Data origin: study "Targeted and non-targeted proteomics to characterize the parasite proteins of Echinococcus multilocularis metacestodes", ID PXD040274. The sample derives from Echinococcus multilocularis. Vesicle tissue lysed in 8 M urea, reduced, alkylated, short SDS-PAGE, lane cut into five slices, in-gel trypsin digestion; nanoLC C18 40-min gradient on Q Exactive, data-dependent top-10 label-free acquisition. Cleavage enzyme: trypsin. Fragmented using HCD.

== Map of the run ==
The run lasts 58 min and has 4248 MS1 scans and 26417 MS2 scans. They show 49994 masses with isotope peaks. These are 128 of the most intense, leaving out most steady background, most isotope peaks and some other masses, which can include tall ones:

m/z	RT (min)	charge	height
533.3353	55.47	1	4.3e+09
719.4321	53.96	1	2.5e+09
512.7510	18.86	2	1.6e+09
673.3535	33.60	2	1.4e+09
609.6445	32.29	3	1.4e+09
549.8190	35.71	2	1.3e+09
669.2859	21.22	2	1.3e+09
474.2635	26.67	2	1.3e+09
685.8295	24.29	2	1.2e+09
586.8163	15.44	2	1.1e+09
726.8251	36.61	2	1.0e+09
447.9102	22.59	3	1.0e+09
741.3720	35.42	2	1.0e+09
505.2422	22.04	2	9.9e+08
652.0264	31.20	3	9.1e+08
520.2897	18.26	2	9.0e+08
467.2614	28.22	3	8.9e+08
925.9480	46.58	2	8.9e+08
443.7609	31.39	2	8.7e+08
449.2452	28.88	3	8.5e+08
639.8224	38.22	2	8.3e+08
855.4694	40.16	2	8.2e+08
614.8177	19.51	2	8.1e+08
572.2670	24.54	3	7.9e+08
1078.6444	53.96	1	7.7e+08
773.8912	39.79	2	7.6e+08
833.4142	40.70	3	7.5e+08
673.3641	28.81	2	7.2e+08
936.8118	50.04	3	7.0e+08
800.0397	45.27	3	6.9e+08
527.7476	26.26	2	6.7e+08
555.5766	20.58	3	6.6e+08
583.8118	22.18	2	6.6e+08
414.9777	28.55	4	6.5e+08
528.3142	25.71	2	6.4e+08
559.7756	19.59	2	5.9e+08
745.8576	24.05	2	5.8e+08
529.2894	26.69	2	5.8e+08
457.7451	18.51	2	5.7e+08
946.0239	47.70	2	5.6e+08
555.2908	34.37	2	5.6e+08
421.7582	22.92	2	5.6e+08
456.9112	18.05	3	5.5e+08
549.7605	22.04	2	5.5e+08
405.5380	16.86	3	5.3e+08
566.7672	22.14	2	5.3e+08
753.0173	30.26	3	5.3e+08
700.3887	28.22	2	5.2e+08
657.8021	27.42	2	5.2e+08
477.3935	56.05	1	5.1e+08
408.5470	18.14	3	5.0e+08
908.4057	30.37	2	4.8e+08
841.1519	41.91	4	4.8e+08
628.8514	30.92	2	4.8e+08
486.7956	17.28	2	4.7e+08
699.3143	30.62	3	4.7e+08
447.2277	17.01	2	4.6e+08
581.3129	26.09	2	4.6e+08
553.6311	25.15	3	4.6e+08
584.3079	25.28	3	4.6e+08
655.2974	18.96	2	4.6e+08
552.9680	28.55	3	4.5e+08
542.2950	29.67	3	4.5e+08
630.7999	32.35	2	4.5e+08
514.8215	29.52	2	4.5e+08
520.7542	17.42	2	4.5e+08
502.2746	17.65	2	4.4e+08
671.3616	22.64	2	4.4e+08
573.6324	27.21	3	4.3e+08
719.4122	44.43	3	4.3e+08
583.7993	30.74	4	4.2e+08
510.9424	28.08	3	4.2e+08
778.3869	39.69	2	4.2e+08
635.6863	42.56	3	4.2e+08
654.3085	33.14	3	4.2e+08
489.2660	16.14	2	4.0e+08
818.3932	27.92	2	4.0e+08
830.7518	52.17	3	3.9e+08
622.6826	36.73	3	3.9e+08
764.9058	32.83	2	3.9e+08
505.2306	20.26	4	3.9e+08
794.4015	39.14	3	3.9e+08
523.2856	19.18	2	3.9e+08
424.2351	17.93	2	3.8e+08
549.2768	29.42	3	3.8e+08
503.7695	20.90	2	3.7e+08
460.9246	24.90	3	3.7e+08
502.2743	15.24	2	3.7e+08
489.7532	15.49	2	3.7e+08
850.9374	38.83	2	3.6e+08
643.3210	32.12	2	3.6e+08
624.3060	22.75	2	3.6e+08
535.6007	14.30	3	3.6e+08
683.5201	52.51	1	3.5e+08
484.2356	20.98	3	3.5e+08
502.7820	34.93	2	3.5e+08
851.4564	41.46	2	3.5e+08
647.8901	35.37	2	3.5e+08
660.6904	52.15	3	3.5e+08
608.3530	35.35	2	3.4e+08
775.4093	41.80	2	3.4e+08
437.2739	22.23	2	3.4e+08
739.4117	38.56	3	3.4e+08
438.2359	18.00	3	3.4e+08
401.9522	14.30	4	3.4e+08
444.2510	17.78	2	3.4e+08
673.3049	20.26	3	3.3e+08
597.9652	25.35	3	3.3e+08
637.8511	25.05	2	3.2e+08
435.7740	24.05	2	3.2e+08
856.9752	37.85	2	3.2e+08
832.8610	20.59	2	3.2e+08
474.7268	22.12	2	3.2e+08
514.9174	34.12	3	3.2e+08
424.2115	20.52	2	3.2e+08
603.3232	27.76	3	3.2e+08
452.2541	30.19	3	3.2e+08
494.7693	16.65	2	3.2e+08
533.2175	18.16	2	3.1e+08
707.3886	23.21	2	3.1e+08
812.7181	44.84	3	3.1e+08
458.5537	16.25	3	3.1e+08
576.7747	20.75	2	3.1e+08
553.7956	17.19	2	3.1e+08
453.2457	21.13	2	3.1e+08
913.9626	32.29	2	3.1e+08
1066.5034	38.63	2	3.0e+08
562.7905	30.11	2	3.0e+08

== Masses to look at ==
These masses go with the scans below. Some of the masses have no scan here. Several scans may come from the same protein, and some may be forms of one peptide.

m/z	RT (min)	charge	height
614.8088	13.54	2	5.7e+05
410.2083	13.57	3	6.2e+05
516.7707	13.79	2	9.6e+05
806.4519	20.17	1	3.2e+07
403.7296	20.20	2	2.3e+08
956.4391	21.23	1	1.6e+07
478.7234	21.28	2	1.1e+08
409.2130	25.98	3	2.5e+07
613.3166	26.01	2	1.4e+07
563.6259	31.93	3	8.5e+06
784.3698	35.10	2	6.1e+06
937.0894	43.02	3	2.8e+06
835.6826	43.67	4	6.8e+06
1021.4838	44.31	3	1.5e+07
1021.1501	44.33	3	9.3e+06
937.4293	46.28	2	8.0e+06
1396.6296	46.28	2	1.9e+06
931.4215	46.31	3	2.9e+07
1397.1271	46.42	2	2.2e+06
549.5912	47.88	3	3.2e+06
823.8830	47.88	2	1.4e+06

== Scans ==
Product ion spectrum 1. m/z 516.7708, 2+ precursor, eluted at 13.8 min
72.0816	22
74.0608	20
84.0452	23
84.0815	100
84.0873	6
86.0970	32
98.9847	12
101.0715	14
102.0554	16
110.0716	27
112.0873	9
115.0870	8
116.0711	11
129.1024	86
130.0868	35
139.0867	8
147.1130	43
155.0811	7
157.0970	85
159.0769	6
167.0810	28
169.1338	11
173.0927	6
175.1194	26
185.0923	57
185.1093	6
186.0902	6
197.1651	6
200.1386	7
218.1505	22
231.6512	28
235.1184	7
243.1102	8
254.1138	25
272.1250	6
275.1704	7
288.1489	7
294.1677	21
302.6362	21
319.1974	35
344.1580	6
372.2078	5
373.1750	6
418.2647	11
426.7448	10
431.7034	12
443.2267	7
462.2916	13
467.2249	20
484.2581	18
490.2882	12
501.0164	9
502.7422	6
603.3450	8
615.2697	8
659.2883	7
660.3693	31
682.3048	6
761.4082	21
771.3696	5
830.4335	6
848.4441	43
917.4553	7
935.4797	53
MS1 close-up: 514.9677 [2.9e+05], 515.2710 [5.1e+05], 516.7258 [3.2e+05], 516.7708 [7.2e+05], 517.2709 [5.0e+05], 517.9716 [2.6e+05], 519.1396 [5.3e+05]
Marked peaks: 147.1130 (y1) | 218.1505 (y2) | 319.1974 (y3) | 418.2647 (y4) | 603.3450 (y6) | 660.3693 (y7) | 761.4082 (y8) | 848.4441 (y9) | 935.4797 (y10) | 185.0923 (b2) | 272.1250 (b3) | 373.1750 (b4) | 615.2697 (b7) | 129.1024 (y1-H2O) | 130.0868 (y1-NH3) | 200.1386 (y2-H2O) | 372.2078 (y8-H2O++) | 830.4335 (y9-H2O) | 917.4553 (y10-H2O) | 167.0810 (b2-H2O) | 254.1138 (b3-H2O) | 157.0970 (a2) | 155.0811 (internal TA-H2O) | 159.0769 (internal TG) | 173.0927 (internal TA) | 243.1102 (internal GGQ) | 344.1580 (internal TGGQ) | 72.0816 (imm. V) | 74.0608 (imm. T) | 84.0452 (imm. Q-NH3) | 84.0815 (imm. K-NH3) | 101.0715 (imm. Q)
Match: PSSTGGQVTAK (very high)
From: Calpain A (EmuJ_000911200, A0A068Y9K5)

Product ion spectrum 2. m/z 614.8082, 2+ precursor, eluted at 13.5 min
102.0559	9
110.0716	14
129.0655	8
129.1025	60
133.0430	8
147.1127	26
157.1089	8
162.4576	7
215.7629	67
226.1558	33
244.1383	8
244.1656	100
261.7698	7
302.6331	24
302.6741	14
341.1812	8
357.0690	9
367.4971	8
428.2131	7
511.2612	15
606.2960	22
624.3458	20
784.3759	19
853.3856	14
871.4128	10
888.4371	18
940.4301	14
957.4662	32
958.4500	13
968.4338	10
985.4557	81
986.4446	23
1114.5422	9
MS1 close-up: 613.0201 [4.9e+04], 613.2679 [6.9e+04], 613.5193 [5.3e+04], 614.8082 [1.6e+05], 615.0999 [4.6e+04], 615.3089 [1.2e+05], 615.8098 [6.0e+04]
Marked peaks: 147.1127 (y1) | 244.1656 (y2) | 511.2612 (b4) | 624.3458 (b5) | 784.3759 (b6) | 871.4128 (b7) | 985.4557 (b8) | 129.1025 (y1-H2O) | 226.1558 (y2-H2O) | 341.1812 (y3-NH3) | 428.2131 (y4-NH3) | 968.4338 (b8-NH3) | 606.2960 (p-NH3++) | 102.0559 (imm. E) | 133.0430 (imm. C(cam))
Match: RPQEIC(+57.02)SNPK (very high)
From: Calpain A (EmuJ_000911200, A0A068Y9K5)

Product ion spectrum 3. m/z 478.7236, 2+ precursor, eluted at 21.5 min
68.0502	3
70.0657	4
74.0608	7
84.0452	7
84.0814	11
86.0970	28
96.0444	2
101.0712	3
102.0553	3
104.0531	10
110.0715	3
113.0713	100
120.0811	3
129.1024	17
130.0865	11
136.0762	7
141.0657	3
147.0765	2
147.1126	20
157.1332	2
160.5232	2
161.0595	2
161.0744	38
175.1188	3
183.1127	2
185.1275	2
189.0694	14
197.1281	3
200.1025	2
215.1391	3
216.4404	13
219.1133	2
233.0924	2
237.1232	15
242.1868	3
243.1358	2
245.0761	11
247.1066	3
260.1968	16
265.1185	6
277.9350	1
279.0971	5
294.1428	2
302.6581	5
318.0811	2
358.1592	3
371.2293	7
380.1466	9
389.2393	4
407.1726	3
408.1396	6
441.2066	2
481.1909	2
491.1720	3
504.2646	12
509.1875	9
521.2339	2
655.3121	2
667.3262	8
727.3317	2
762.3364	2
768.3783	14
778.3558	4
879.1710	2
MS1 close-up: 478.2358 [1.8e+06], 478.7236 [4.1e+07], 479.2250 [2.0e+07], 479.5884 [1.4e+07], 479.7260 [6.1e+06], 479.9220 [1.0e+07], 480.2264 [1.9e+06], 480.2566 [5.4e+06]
Marked peaks: 147.1126 (y1) | 260.1968 (y2) | 389.2393 (y3) | 504.2646 (y4) | 667.3262 (y5) | 768.3783 (y6) | 189.0694 (b2) | 129.1024 (y1-H2O) | 130.0865 (y1-NH3) | 242.1868 (y2-H2O) | 371.2293 (y3-H2O) | 441.2066 (y7-H2O++) | 161.0744 (a2) | 358.1592 (internal DEI) | 380.1466 (internal TYD) | 408.1396 (internal YDE) | 509.1875 (internal TYDE) | 74.0608 (imm. T) | 84.0452 (imm. E-H2O) | 84.0814 (imm. K-NH3) | 86.0970 (imm. L/I) | 102.0553 (imm. E) | 104.0531 (imm. M) | 136.0762 (imm. Y)
Match: GMTYDEIK (very high)
From: Calpain A (EmuJ_000911200, A0A068Y9K5)

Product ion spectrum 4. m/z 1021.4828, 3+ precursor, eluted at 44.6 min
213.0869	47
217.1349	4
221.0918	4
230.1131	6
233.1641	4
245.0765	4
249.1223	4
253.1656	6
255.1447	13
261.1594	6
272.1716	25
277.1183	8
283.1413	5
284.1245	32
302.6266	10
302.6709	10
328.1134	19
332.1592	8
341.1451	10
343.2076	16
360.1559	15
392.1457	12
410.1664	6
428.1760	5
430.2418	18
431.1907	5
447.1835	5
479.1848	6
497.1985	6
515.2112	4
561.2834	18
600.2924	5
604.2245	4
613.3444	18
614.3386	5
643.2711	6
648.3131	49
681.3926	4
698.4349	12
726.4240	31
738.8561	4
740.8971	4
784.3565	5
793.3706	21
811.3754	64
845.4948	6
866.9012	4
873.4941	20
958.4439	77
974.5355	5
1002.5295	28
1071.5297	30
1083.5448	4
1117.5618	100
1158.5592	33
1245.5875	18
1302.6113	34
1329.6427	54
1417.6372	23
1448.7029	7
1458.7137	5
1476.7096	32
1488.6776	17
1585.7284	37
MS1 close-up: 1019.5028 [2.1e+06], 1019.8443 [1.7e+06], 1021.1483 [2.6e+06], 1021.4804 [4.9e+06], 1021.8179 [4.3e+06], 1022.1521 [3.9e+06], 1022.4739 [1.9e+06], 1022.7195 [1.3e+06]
Marked peaks: 272.1716 (y2) | 343.2076 (y3) | 430.2418 (y4) | 561.2834 (y5) | 648.3131 (y6) | 811.3754 (y7) | 958.4439 (y8) | 1071.5297 (y9) | 1158.5592 (y10) | 1245.5875 (y11) | 1302.6113 (y12) | 1417.6372 (y13) | 1488.6776 (y14) | 1585.7284 (y15) | 793.3706 (y15++) | 866.9012 (y16++) | 613.3444 (b6) | 726.4240 (b7) | 873.4941 (b8) | 1002.5295 (b9) | 1117.5618 (b10) | 1329.6427 (b12) | 1476.7096 (b13) | 738.8561 (b13++) | 255.1447 (y2-NH3) | 784.3565 (y15-H2O++) | 253.1656 (b2-NH3) | 845.4948 (a8) | 974.5355 (a9) | 213.0869 (internal DP) | 233.1641 (internal LF-CO) | 245.0765 (internal ED) | 249.1223 (internal FE-CO) | 261.1594 (internal LF) | 277.1183 (internal FE) | 284.1245 (internal PAD) | 328.1134 (internal DPD) | 341.1451 (internal PADG) | 360.1559 (internal PDF) | 392.1457 (internal FED) | 428.1760 (internal PADGS) | 431.1907 (internal DFPA) | 515.2112 (internal PADGSS) | 643.2711 (internal PDFPAD)
Match: LRGTGQLFEDPDFPADGSSLFYSMSAPR as its M+1 isotope (very high)
From: Calpain A (EmuJ_000911200, A0A068Y9K5)

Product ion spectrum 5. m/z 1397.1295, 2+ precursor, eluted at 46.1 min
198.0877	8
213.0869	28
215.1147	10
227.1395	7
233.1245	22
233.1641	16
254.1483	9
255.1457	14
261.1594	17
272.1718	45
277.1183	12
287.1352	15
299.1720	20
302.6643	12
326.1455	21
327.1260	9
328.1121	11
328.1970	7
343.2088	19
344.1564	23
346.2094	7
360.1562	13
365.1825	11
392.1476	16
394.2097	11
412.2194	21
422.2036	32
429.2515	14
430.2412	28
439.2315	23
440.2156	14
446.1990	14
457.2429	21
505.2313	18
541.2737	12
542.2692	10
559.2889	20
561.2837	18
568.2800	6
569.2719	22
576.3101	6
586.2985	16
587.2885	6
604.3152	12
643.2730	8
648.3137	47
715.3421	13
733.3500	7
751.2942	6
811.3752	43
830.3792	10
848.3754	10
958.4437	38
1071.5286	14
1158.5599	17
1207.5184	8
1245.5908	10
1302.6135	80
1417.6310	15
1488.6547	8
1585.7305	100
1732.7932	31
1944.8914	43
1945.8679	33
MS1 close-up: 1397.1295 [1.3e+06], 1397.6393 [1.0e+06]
Marked peaks: 272.1718 (y2) | 343.2088 (y3) | 430.2412 (y4) | 561.2837 (y5) | 648.3137 (y6) | 811.3752 (y7) | 958.4437 (y8) | 1071.5286 (y9) | 1158.5599 (y10) | 1245.5908 (y11) | 1302.6135 (y12) | 1417.6310 (y13) | 1585.7305 (y15) | 1732.7932 (y16) | 1944.8914 (y18) | 344.1564 (b4) | 457.2429 (b5) | 733.3500 (b7) | 848.3754 (b8) | 1207.5184 (b11) | 255.1457 (y2-NH3) | 198.0877 (b3-H2O) | 326.1455 (b4-H2O) | 327.1260 (b4-NH3) | 439.2315 (b5-H2O) | 440.2156 (b5-NH3) | 586.2985 (b6-H2O) | 715.3421 (b7-H2O) | 213.0869 (internal DP) | 233.1641 (internal LF-CO) | 261.1594 (internal LF) | 277.1183 (internal FE) | 287.1352 (internal TGQ) | 299.1720 (internal GQL) | 328.1121 (internal DPD) | 360.1562 (internal PDF) | 392.1476 (internal FED) | 505.2313 (internal LFED) | 643.2730 (internal PDFPAD)
Match: GTGQLFEDPDFPADGSSLFYSMSAPR as its M+1 isotope (very high)
From: Calpain A (EmuJ_000911200, A0A068Y9K5)

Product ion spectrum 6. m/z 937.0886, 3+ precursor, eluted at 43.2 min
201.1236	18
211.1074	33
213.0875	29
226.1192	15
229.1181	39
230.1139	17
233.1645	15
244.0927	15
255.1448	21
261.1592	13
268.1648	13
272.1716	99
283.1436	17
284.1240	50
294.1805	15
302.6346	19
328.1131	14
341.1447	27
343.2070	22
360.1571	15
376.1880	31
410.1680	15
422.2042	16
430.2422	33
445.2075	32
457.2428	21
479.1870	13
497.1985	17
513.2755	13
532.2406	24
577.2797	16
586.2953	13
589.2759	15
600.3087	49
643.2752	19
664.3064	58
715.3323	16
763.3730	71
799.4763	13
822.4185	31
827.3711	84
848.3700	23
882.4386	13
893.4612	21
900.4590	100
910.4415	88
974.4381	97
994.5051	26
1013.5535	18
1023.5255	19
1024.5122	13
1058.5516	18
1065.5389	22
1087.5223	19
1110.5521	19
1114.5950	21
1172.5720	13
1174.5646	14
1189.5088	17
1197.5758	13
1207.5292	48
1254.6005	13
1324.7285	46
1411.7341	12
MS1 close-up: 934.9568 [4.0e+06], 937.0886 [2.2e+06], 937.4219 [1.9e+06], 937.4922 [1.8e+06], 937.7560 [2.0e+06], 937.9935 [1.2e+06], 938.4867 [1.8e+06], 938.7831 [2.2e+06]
Marked peaks: 272.1716 (y2) | 343.2070 (y3) | 430.2422 (y4) | 577.2797 (y5) | 664.3064 (y6) | 827.3711 (y7) | 974.4381 (y8) | 1087.5223 (y9) | 1174.5646 (y10) | 457.2428 (b5) | 848.3700 (b8) | 1207.5292 (b11) | 255.1448 (y2-NH3) | 513.2755 (y5-CH4SO) | 600.3087 (y6-CH4SO) | 763.3730 (y7-CH4SO) | 910.4415 (y8-CH4SO) | 1023.5255 (y9-CH4SO) | 1110.5521 (y10-CH4SO) | 586.2953 (b6-H2O) | 715.3323 (b7-H2O) | 1189.5088 (b11-H2O) | 244.0927 (internal ADG) | 284.1240 (internal PAD) | 328.1131 (internal DPD) | 341.1447 (internal PADG) | 360.1571 (internal PDF) | 643.2752 (internal PDFPAD)
Match: GTGQLFEDPDFPADGSSLFYSM(+15.99)SAPR as its M+1 isotope (high)
From: Calpain A (EmuJ_000911200, A0A068Y9K5)

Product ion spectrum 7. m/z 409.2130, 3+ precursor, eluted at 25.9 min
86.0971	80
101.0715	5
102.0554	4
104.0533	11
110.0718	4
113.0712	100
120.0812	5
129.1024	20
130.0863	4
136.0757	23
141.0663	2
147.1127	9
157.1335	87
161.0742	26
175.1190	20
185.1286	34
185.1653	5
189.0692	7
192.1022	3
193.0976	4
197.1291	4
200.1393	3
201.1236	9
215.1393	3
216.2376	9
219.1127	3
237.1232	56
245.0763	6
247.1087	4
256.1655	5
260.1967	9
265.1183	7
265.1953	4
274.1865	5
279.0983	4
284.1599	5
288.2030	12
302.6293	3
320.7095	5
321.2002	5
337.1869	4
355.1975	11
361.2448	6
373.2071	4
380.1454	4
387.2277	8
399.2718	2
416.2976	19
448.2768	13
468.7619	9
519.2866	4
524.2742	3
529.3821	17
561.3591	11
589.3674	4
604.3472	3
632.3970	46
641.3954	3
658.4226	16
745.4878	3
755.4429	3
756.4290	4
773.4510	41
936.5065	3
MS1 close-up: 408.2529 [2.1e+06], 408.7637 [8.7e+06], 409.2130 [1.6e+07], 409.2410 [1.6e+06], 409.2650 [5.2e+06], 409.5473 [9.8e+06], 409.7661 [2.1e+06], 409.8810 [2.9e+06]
Compared with scan 3, the neutral mass is about 269.18 Da heavier. Shared peaks include scan 3's b2. Moved by the same mass: scan 3's y1 to 416.2976 (y3 here), y2 to 529.3821 (y4 here), y3 to 658.4226 (y5 here), y4 to 773.4510 (y6 here), y5 to 936.5065 (y7 here).
Marked peaks: 175.1190 (y1) | 288.2030 (y2) | 416.2976 (y3) | 529.3821 (y4) | 265.1953 (y4++) | 658.4226 (y5) | 773.4510 (y6) | 387.2277 (y6++) | 936.5065 (y7) | 468.7619 (y7++) | 519.2866 (y8++) | 189.0692 (b2) | 399.2718 (y3-NH3) | 200.1393 (y3-NH3++) | 641.3954 (y5-NH3) | 320.7095 (y5-H2O++) | 321.2002 (y5-NH3++) | 755.4429 (y6-H2O) | 756.4290 (y6-NH3) | 161.0742 (a2) | 380.1454 (internal TYD) | 86.0971 (imm. L/I) | 102.0554 (imm. E) | 104.0533 (imm. M) | 136.0757 (imm. Y)
Match: GMTYDEIKIR (very high)
From: Calpain A (EmuJ_000911200, A0A068Y9K5)
Likely interfering peptide: ALALSTLK, charge 2, m/z 408.76; its peaks: 147.1127 (y1) | 185.1286 (b2) | 256.1655 (b3) | 260.1967 (y2) | 361.2448 (y3) | 448.2768 (y4) | 561.3591 (y5) | 632.3970 (y6)

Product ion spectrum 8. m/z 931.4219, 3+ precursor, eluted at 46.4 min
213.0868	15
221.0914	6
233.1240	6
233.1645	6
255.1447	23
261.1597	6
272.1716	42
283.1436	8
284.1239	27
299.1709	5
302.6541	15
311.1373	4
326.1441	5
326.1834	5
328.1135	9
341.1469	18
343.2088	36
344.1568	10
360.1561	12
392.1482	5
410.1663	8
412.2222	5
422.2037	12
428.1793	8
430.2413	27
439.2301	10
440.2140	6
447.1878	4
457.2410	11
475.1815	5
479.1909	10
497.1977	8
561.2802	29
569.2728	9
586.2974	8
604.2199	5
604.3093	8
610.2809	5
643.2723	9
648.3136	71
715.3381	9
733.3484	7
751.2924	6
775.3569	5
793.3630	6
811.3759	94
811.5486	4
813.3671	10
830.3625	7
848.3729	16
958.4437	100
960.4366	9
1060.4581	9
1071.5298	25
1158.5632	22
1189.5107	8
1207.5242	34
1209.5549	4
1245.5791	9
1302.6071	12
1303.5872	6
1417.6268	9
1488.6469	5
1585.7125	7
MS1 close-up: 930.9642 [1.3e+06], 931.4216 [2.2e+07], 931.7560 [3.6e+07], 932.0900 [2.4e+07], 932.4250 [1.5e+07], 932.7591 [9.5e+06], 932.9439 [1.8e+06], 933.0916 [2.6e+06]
Marked peaks: 272.1716 (y2) | 343.2088 (y3) | 430.2413 (y4) | 561.2802 (y5) | 648.3136 (y6) | 811.3759 (y7) | 958.4437 (y8) | 1071.5298 (y9) | 1158.5632 (y10) | 1245.5791 (y11) | 1302.6071 (y12) | 1417.6268 (y13) | 1585.7125 (y15) | 793.3630 (y15++) | 344.1568 (b4) | 457.2410 (b5) | 604.3093 (b6) | 733.3484 (b7) | 848.3729 (b8) | 1060.4581 (b10) | 1207.5242 (b11) | 255.1447 (y2-NH3) | 326.1834 (y3-NH3) | 326.1441 (b4-H2O) | 439.2301 (b5-H2O) | 440.2140 (b5-NH3) | 586.2974 (b6-H2O) | 715.3381 (b7-H2O) | 830.3625 (b8-H2O) | 1189.5107 (b11-H2O) | 213.0868 (internal DP) | 233.1645 (internal LF-CO) | 261.1597 (internal LF) | 283.1436 (internal FY-CO) | 284.1239 (internal PAD) | 299.1709 (internal GQL) | 311.1373 (internal FY) | 328.1135 (internal DPD) | 341.1469 (internal PADG) | 360.1561 (internal PDF) | 392.1482 (internal FED) | 428.1793 (internal PADGS) | 475.1815 (internal DPDF) | 643.2723 (internal PDFPAD)
Match: GTGQLFEDPDFPADGSSLFYSMSAPR (very high)
From: Calpain A (EmuJ_000911200, A0A068Y9K5)

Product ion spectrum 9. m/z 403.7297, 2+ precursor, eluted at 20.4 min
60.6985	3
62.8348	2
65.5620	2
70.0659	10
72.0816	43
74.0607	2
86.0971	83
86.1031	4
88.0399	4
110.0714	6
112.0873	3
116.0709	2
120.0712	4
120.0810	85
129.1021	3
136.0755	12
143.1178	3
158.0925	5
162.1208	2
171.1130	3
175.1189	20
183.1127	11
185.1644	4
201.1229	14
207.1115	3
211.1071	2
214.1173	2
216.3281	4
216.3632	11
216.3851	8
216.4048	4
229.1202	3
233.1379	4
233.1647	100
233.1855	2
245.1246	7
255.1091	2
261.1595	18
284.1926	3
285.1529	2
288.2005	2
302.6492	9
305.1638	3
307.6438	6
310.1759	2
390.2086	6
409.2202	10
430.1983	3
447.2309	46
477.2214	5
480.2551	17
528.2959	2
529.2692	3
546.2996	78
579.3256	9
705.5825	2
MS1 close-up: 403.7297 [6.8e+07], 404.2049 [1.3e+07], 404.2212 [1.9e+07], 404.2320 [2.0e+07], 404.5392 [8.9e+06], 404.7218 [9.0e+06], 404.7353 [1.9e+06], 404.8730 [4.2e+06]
Marked peaks: 175.1189 (y1) | 390.2086 (y4) | 447.2309 (y5) | 546.2996 (y6) | 261.1595 (b2) | 158.0925 (y1-NH3) | 245.1246 (y2-NH3) | 529.2692 (y6-NH3) | 233.1647 (a2) | 214.1173 (internal VGG) | 72.0816 (imm. V) | 86.0971 (imm. L/I) | 112.0873 (imm. R-NH3) | 120.0810 (imm. F)
Match: FIVGGASR (high)
From: Calpain A (EmuJ_000911200, A0A068Y9K5)

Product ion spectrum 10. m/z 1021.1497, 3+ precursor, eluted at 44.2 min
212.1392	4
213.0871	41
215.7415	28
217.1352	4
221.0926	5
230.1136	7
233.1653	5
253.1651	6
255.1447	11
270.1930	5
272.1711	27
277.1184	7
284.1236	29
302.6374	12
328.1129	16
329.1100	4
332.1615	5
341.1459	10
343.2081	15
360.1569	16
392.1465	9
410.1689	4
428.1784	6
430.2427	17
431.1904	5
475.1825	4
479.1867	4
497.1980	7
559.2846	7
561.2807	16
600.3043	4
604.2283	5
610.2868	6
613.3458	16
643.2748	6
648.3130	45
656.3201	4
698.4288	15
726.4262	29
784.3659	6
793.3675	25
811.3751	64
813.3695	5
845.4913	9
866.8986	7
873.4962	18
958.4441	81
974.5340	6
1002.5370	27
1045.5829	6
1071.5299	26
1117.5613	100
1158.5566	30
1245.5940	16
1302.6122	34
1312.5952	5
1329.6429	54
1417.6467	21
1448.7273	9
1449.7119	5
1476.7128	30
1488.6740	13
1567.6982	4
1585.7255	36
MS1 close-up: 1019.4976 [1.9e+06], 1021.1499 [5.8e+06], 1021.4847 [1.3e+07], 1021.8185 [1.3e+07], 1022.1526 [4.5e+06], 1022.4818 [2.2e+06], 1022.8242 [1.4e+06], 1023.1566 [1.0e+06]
Compared with scan 8, the neutral mass is about 269.18 Da heavier. Recurring here: scan 8's y8, y9, y10, y11, y12, y13, y15 and y15++. Shifted by that mass: that scan's b4 to 613.3458 (b6 here), b5 to 726.4262 (b7 here), b6 to 873.4962 (b8 here), b7 to 1002.5370 (b9 here), b8 to 1117.5613 (b10 here).
Marked peaks: 272.1711 (y2) | 343.2081 (y3) | 430.2427 (y4) | 561.2807 (y5) | 648.3130 (y6) | 811.3751 (y7) | 958.4441 (y8) | 1071.5299 (y9) | 1158.5566 (y10) | 1245.5940 (y11) | 1302.6122 (y12) | 1417.6467 (y13) | 1488.6740 (y14) | 1585.7255 (y15) | 793.3675 (y15++) | 866.8986 (y16++) | 270.1930 (b2) | 613.3458 (b6) | 726.4262 (b7) | 873.4962 (b8) | 1002.5370 (b9) | 1117.5613 (b10) | 559.2846 (b10++) | 1329.6429 (b12) | 1476.7128 (b13) | 255.1447 (y2-NH3) | 784.3659 (y15-H2O++) | 253.1651 (b2-NH3) | 656.3201 (b12-H2O++) | 698.4288 (a7) | 974.5340 (a9) | 213.0871 (internal DP) | 277.1184 (internal FE) | 284.1236 (internal PAD) | 328.1129 (internal DPD) | 341.1459 (internal PADG) | 360.1569 (internal PDF) | 392.1465 (internal FED) | 428.1784 (internal PADGS) | 431.1904 (internal DFPA) | 475.1825 (internal DPDF) | 643.2748 (internal PDFPAD)
Match: LRGTGQLFEDPDFPADGSSLFYSMSAPR (very high)
From: Calpain A (EmuJ_000911200, A0A068Y9K5)

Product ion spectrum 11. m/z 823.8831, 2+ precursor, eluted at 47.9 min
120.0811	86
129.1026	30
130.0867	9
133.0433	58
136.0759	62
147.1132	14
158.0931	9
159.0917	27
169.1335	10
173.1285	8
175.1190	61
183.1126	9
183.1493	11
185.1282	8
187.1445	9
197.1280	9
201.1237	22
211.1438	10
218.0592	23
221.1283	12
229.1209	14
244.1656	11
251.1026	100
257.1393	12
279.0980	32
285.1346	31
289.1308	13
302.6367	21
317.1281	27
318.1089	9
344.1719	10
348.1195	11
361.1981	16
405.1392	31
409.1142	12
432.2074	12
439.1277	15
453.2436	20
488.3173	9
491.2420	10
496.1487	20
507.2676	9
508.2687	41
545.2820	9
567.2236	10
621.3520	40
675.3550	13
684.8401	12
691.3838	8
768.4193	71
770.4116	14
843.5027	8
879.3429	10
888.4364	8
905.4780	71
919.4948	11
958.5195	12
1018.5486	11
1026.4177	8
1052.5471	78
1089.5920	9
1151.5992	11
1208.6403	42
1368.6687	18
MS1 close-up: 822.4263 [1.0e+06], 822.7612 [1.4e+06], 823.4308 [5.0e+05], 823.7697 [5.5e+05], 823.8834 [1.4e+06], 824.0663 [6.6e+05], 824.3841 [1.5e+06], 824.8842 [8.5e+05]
Marked peaks: 175.1190 (y1) | 361.1981 (y2) | 508.2687 (y3) | 621.3520 (y4) | 768.4193 (y5) | 905.4780 (y6) | 453.2436 (y6++) | 1052.5471 (y7) | 1208.6403 (y9) | 1368.6687 (y10) | 684.8401 (y10++) | 279.0980 (b2) | 439.1277 (b3) | 496.1487 (b4) | 879.3429 (b7) | 1026.4177 (b8) | 158.0931 (y1-NH3) | 344.1719 (y2-NH3) | 491.2420 (y3-NH3) | 251.1026 (a2) | 218.0592 (internal C(+57.02)G) | 257.1393 (internal FH-CO) | 285.1346 (internal FH) | 317.1281 (internal C(+57.02)GV) | 120.0811 (imm. F) | 133.0433 (imm. C(cam)) | 136.0759 (imm. Y) | 159.0917 (imm. W)
Match: DYC(+57.02)GVFHFIFWR (very high)
From: Calpain A (EmuJ_000911200, A0A068Y9K5)

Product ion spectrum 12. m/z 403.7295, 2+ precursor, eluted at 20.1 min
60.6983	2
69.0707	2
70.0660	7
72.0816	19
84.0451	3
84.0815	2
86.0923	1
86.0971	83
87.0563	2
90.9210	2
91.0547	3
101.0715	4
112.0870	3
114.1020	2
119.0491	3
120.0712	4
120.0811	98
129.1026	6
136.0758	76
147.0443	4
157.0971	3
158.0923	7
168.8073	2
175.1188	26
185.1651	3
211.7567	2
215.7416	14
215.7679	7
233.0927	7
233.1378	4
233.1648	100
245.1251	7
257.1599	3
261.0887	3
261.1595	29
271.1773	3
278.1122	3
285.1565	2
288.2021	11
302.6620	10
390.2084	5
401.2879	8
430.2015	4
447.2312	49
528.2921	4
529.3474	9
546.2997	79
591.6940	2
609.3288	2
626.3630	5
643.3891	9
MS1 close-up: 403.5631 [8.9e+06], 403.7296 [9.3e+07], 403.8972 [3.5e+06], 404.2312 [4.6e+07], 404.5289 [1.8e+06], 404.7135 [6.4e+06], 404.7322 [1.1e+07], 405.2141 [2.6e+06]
The same precursor as scan 9 and at about the same time. Recurring here: scan 9's b2, y1, y4, y5 and y6.
Marked peaks: 175.1188 (y1) | 390.2084 (y4) | 447.2312 (y5) | 546.2997 (y6) | 261.1595 (b2) | 158.0923 (y1-NH3) | 245.1251 (y2-NH3) | 430.2015 (y5-NH3) | 528.2921 (y6-H2O) | 233.1648 (a2) | 129.1026 (internal VG-CO) | 157.0971 (internal VG) | 285.1565 (internal VGGA) | 72.0816 (imm. V) | 86.0971 (imm. L/I) | 112.0870 (imm. R-NH3) | 120.0811 (imm. F)
Match: FIVGGASR (very high)
From: Calpain A (EmuJ_000911200, A0A068Y9K5)

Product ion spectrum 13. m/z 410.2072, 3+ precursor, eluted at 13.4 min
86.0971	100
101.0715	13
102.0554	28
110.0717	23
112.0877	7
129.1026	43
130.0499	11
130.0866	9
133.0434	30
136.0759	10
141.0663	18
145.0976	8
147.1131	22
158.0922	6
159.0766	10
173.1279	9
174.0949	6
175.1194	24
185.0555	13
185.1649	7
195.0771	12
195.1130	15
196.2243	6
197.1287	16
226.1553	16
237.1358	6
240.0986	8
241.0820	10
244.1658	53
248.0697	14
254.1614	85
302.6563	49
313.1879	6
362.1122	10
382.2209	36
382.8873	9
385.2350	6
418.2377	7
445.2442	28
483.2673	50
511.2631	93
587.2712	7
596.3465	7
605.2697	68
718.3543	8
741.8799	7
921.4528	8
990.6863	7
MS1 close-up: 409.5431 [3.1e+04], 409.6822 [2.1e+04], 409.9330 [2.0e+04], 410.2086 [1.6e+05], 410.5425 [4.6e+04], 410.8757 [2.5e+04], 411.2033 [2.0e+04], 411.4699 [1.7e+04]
The same neutral mass as scan 2, in a different charge state and at about the same time. Recurring here: scan 2's b4, y1 and y2.
Marked peaks: 147.1131 (y1) | 244.1658 (y2) | 445.2442 (y4) | 605.2697 (y5) | 718.3543 (y6) | 254.1614 (b2) | 382.2209 (b3) | 511.2631 (b4) | 129.1026 (y1-H2O) | 130.0866 (y1-NH3) | 226.1553 (y2-H2O) | 237.1358 (b2-NH3) | 483.2673 (a4) | 248.0697 (internal C(+57.02)S) | 362.1122 (internal C(+57.02)SN) | 86.0971 (imm. L/I) | 101.0715 (imm. Q) | 102.0554 (imm. E) | 112.0877 (imm. R-NH3) | 133.0434 (imm. C(cam))
Match: RPQEIC(+57.02)SNPK (very high)
From: Calpain A (EmuJ_000911200, A0A068Y9K5)

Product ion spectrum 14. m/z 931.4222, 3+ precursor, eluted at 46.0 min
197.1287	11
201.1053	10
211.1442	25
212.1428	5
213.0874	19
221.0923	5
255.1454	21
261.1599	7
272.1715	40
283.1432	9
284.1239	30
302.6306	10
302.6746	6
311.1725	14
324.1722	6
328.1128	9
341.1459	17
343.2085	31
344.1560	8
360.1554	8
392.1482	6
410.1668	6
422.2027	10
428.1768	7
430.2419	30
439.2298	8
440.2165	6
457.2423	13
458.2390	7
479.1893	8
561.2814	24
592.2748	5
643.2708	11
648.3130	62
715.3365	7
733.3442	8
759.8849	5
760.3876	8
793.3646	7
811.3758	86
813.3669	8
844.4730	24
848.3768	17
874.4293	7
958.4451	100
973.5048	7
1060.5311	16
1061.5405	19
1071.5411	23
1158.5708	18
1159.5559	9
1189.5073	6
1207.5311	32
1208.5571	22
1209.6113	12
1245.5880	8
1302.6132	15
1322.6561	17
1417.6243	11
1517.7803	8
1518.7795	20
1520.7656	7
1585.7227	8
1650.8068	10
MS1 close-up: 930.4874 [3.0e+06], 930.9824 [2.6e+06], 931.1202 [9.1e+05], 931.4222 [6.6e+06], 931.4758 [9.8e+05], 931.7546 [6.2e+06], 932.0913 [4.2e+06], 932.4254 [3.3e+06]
The same precursor as scan 8 and at about the same time. Shared peaks include scan 8's y8, y9, y10, y11, y12, y13, y15 and y15++.
Marked peaks: 272.1715 (y2) | 343.2085 (y3) | 430.2419 (y4) | 561.2814 (y5) | 648.3130 (y6) | 811.3758 (y7) | 958.4451 (y8) | 1071.5411 (y9) | 1158.5708 (y10) | 1245.5880 (y11) | 1302.6132 (y12) | 1417.6243 (y13) | 1585.7227 (y15) | 793.3646 (y15++) | 344.1560 (b4) | 457.2423 (b5) | 733.3442 (b7) | 848.3768 (b8) | 1207.5311 (b11) | 255.1454 (y2-NH3) | 439.2298 (b5-H2O) | 440.2165 (b5-NH3) | 715.3365 (b7-H2O) | 1189.5073 (b11-H2O) | 213.0874 (internal DP) | 261.1599 (internal LF) | 284.1239 (internal PAD) | 328.1128 (internal DPD) | 341.1459 (internal PADG) | 360.1554 (internal PDF) | 428.1768 (internal PADGS) | 643.2708 (internal PDFPAD)
Match: GTGQLFEDPDFPADGSSLFYSMSAPR (very high)
From: Calpain A (EmuJ_000911200, A0A068Y9K5)

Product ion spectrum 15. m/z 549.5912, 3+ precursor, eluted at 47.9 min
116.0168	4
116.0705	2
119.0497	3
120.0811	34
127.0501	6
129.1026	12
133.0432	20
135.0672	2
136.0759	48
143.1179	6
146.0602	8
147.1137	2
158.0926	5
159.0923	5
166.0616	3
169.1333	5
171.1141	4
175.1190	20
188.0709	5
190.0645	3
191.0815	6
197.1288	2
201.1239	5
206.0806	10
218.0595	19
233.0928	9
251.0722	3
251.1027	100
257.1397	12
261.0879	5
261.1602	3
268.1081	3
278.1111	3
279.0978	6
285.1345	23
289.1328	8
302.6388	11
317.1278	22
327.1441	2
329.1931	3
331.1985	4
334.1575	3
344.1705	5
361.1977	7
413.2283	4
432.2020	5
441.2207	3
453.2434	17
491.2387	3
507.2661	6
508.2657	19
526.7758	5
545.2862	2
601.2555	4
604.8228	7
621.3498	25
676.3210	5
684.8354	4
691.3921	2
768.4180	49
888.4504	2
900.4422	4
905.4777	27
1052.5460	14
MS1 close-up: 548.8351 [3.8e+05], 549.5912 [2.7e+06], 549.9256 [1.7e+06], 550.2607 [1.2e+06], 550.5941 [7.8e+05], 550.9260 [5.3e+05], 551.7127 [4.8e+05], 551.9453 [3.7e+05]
The same neutral mass as scan 11, at another charge and at about the same time. Recurring here: that scan's y2, y3, y4, y5, y6, y6++, y7 and y10++.
Marked peaks: 175.1190 (y1) | 361.1977 (y2) | 508.2657 (y3) | 621.3498 (y4) | 768.4180 (y5) | 905.4777 (y6) | 453.2434 (y6++) | 1052.5460 (y7) | 526.7758 (y7++) | 604.8228 (y9++) | 684.8354 (y10++) | 279.0978 (b2) | 158.0926 (y1-NH3) | 344.1705 (y2-NH3) | 491.2387 (y3-NH3) | 888.4504 (y6-NH3) | 676.3210 (y10-NH3++) | 261.0879 (b2-H2O) | 251.1027 (a2) | 190.0645 (internal C(+57.02)G-CO) | 218.0595 (internal C(+57.02)G) | 257.1397 (internal FH-CO) | 261.1602 (internal FI) | 285.1345 (internal FH) | 317.1278 (internal C(+57.02)GV) | 334.1575 (internal FW) | 432.2020 (internal FHF) | 441.2207 (internal GVFH) | 545.2862 (internal FHFI) | 120.0811 (imm. F) | 133.0432 (imm. C(cam)) | 136.0759 (imm. Y) | 159.0923 (imm. W)
Match: DYC(+57.02)GVFHFIFWR (very high)
From: Calpain A (EmuJ_000911200, A0A068Y9K5)

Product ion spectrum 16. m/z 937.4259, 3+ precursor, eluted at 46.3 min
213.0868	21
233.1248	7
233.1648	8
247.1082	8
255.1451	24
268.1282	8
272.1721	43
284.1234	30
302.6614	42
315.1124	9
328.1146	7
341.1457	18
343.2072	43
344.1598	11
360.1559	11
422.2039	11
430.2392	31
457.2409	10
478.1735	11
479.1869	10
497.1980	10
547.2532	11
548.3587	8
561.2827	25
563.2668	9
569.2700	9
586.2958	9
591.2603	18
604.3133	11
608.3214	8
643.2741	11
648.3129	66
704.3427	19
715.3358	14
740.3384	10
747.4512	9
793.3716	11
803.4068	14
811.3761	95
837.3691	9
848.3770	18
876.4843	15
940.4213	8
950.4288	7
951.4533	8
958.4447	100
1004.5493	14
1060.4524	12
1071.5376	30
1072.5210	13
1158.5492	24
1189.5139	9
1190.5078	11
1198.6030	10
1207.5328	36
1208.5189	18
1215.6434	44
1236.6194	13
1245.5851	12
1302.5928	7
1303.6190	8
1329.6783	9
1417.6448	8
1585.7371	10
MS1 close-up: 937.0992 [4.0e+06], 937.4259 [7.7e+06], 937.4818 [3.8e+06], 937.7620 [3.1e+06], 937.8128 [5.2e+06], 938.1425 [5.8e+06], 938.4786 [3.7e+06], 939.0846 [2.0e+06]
Marked peaks: 272.1721 (y2) | 343.2072 (y3) | 430.2392 (y4) | 561.2827 (y5) | 648.3129 (y6) | 811.3761 (y7) | 958.4447 (y8) | 1071.5376 (y9) | 1158.5492 (y10) | 1245.5851 (y11) | 1302.5928 (y12) | 1417.6448 (y13) | 344.1598 (b4) | 457.2409 (b5) | 604.3133 (b6) | 848.3770 (b8) | 1060.4524 (b10) | 1207.5328 (b11) | 255.1451 (y2-NH3) | 793.3716 (y7-H2O) | 940.4213 (y8-H2O) | 586.2958 (b6-H2O) | 715.3358 (b7-H2O) | 1189.5139 (b11-H2O) | 1190.5078 (b11-NH3) | 213.0868 (internal DP) | 328.1146 (internal DPD) | 360.1559 (internal PDF)
Match: GTGQLFEDPDFP(+15.99)ADGSSLFYSMSAPR as its M+2 isotope (high)
From: Calpain A (EmuJ_000911200, A0A068Y9K5)

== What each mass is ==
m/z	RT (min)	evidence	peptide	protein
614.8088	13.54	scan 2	RPQEIC(+57.02)SNPK	Calpain A (A0A068Y9K5)
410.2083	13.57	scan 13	RPQEIC(+57.02)SNPK	Calpain A (A0A068Y9K5)
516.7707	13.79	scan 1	PSSTGGQVTAK	Calpain A (A0A068Y9K5)
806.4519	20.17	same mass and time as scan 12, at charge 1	FIVGGASR	Calpain A (A0A068Y9K5)
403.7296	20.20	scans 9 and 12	FIVGGASR	Calpain A (A0A068Y9K5)
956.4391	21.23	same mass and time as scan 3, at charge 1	GMTYDEIK	Calpain A (A0A068Y9K5)
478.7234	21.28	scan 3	GMTYDEIK	Calpain A (A0A068Y9K5)
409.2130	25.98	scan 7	GMTYDEIKIR	Calpain A (A0A068Y9K5)
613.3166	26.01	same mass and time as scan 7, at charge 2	GMTYDEIKIR	Calpain A (A0A068Y9K5)
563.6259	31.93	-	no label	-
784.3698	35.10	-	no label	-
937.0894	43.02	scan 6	GTGQLFEDPDFPADGSSLFYSM(+15.99)SAPR as its M+1 isotope	Calpain A (A0A068Y9K5)
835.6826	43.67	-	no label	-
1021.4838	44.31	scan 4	LRGTGQLFEDPDFPADGSSLFYSMSAPR as its M+1 isotope	Calpain A (A0A068Y9K5)
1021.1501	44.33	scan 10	LRGTGQLFEDPDFPADGSSLFYSMSAPR	Calpain A (A0A068Y9K5)
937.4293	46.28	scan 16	GTGQLFEDPDFP(+15.99)ADGSSLFYSMSAPR as its M+2 isotope	Calpain A (A0A068Y9K5)
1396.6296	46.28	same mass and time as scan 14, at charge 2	GTGQLFEDPDFPADGSSLFYSMSAPR	Calpain A (A0A068Y9K5)
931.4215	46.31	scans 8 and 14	GTGQLFEDPDFPADGSSLFYSMSAPR	Calpain A (A0A068Y9K5)
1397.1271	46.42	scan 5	GTGQLFEDPDFPADGSSLFYSMSAPR as its M+1 isotope	Calpain A (A0A068Y9K5)
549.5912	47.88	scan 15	DYC(+57.02)GVFHFIFWR	Calpain A (A0A068Y9K5)
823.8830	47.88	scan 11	DYC(+57.02)GVFHFIFWR	Calpain A (A0A068Y9K5)

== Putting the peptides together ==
- Scans 1, 2, 3, 4, 5, 6, 7, 8, 9, 10, 11, 12, 13, 14, 15 and 16: 8 peptides of Calpain A (EmuJ_000911200, A0A068Y9K5). These scans cover residues 89-137, 143-160 and 200-211 of its 822 residues.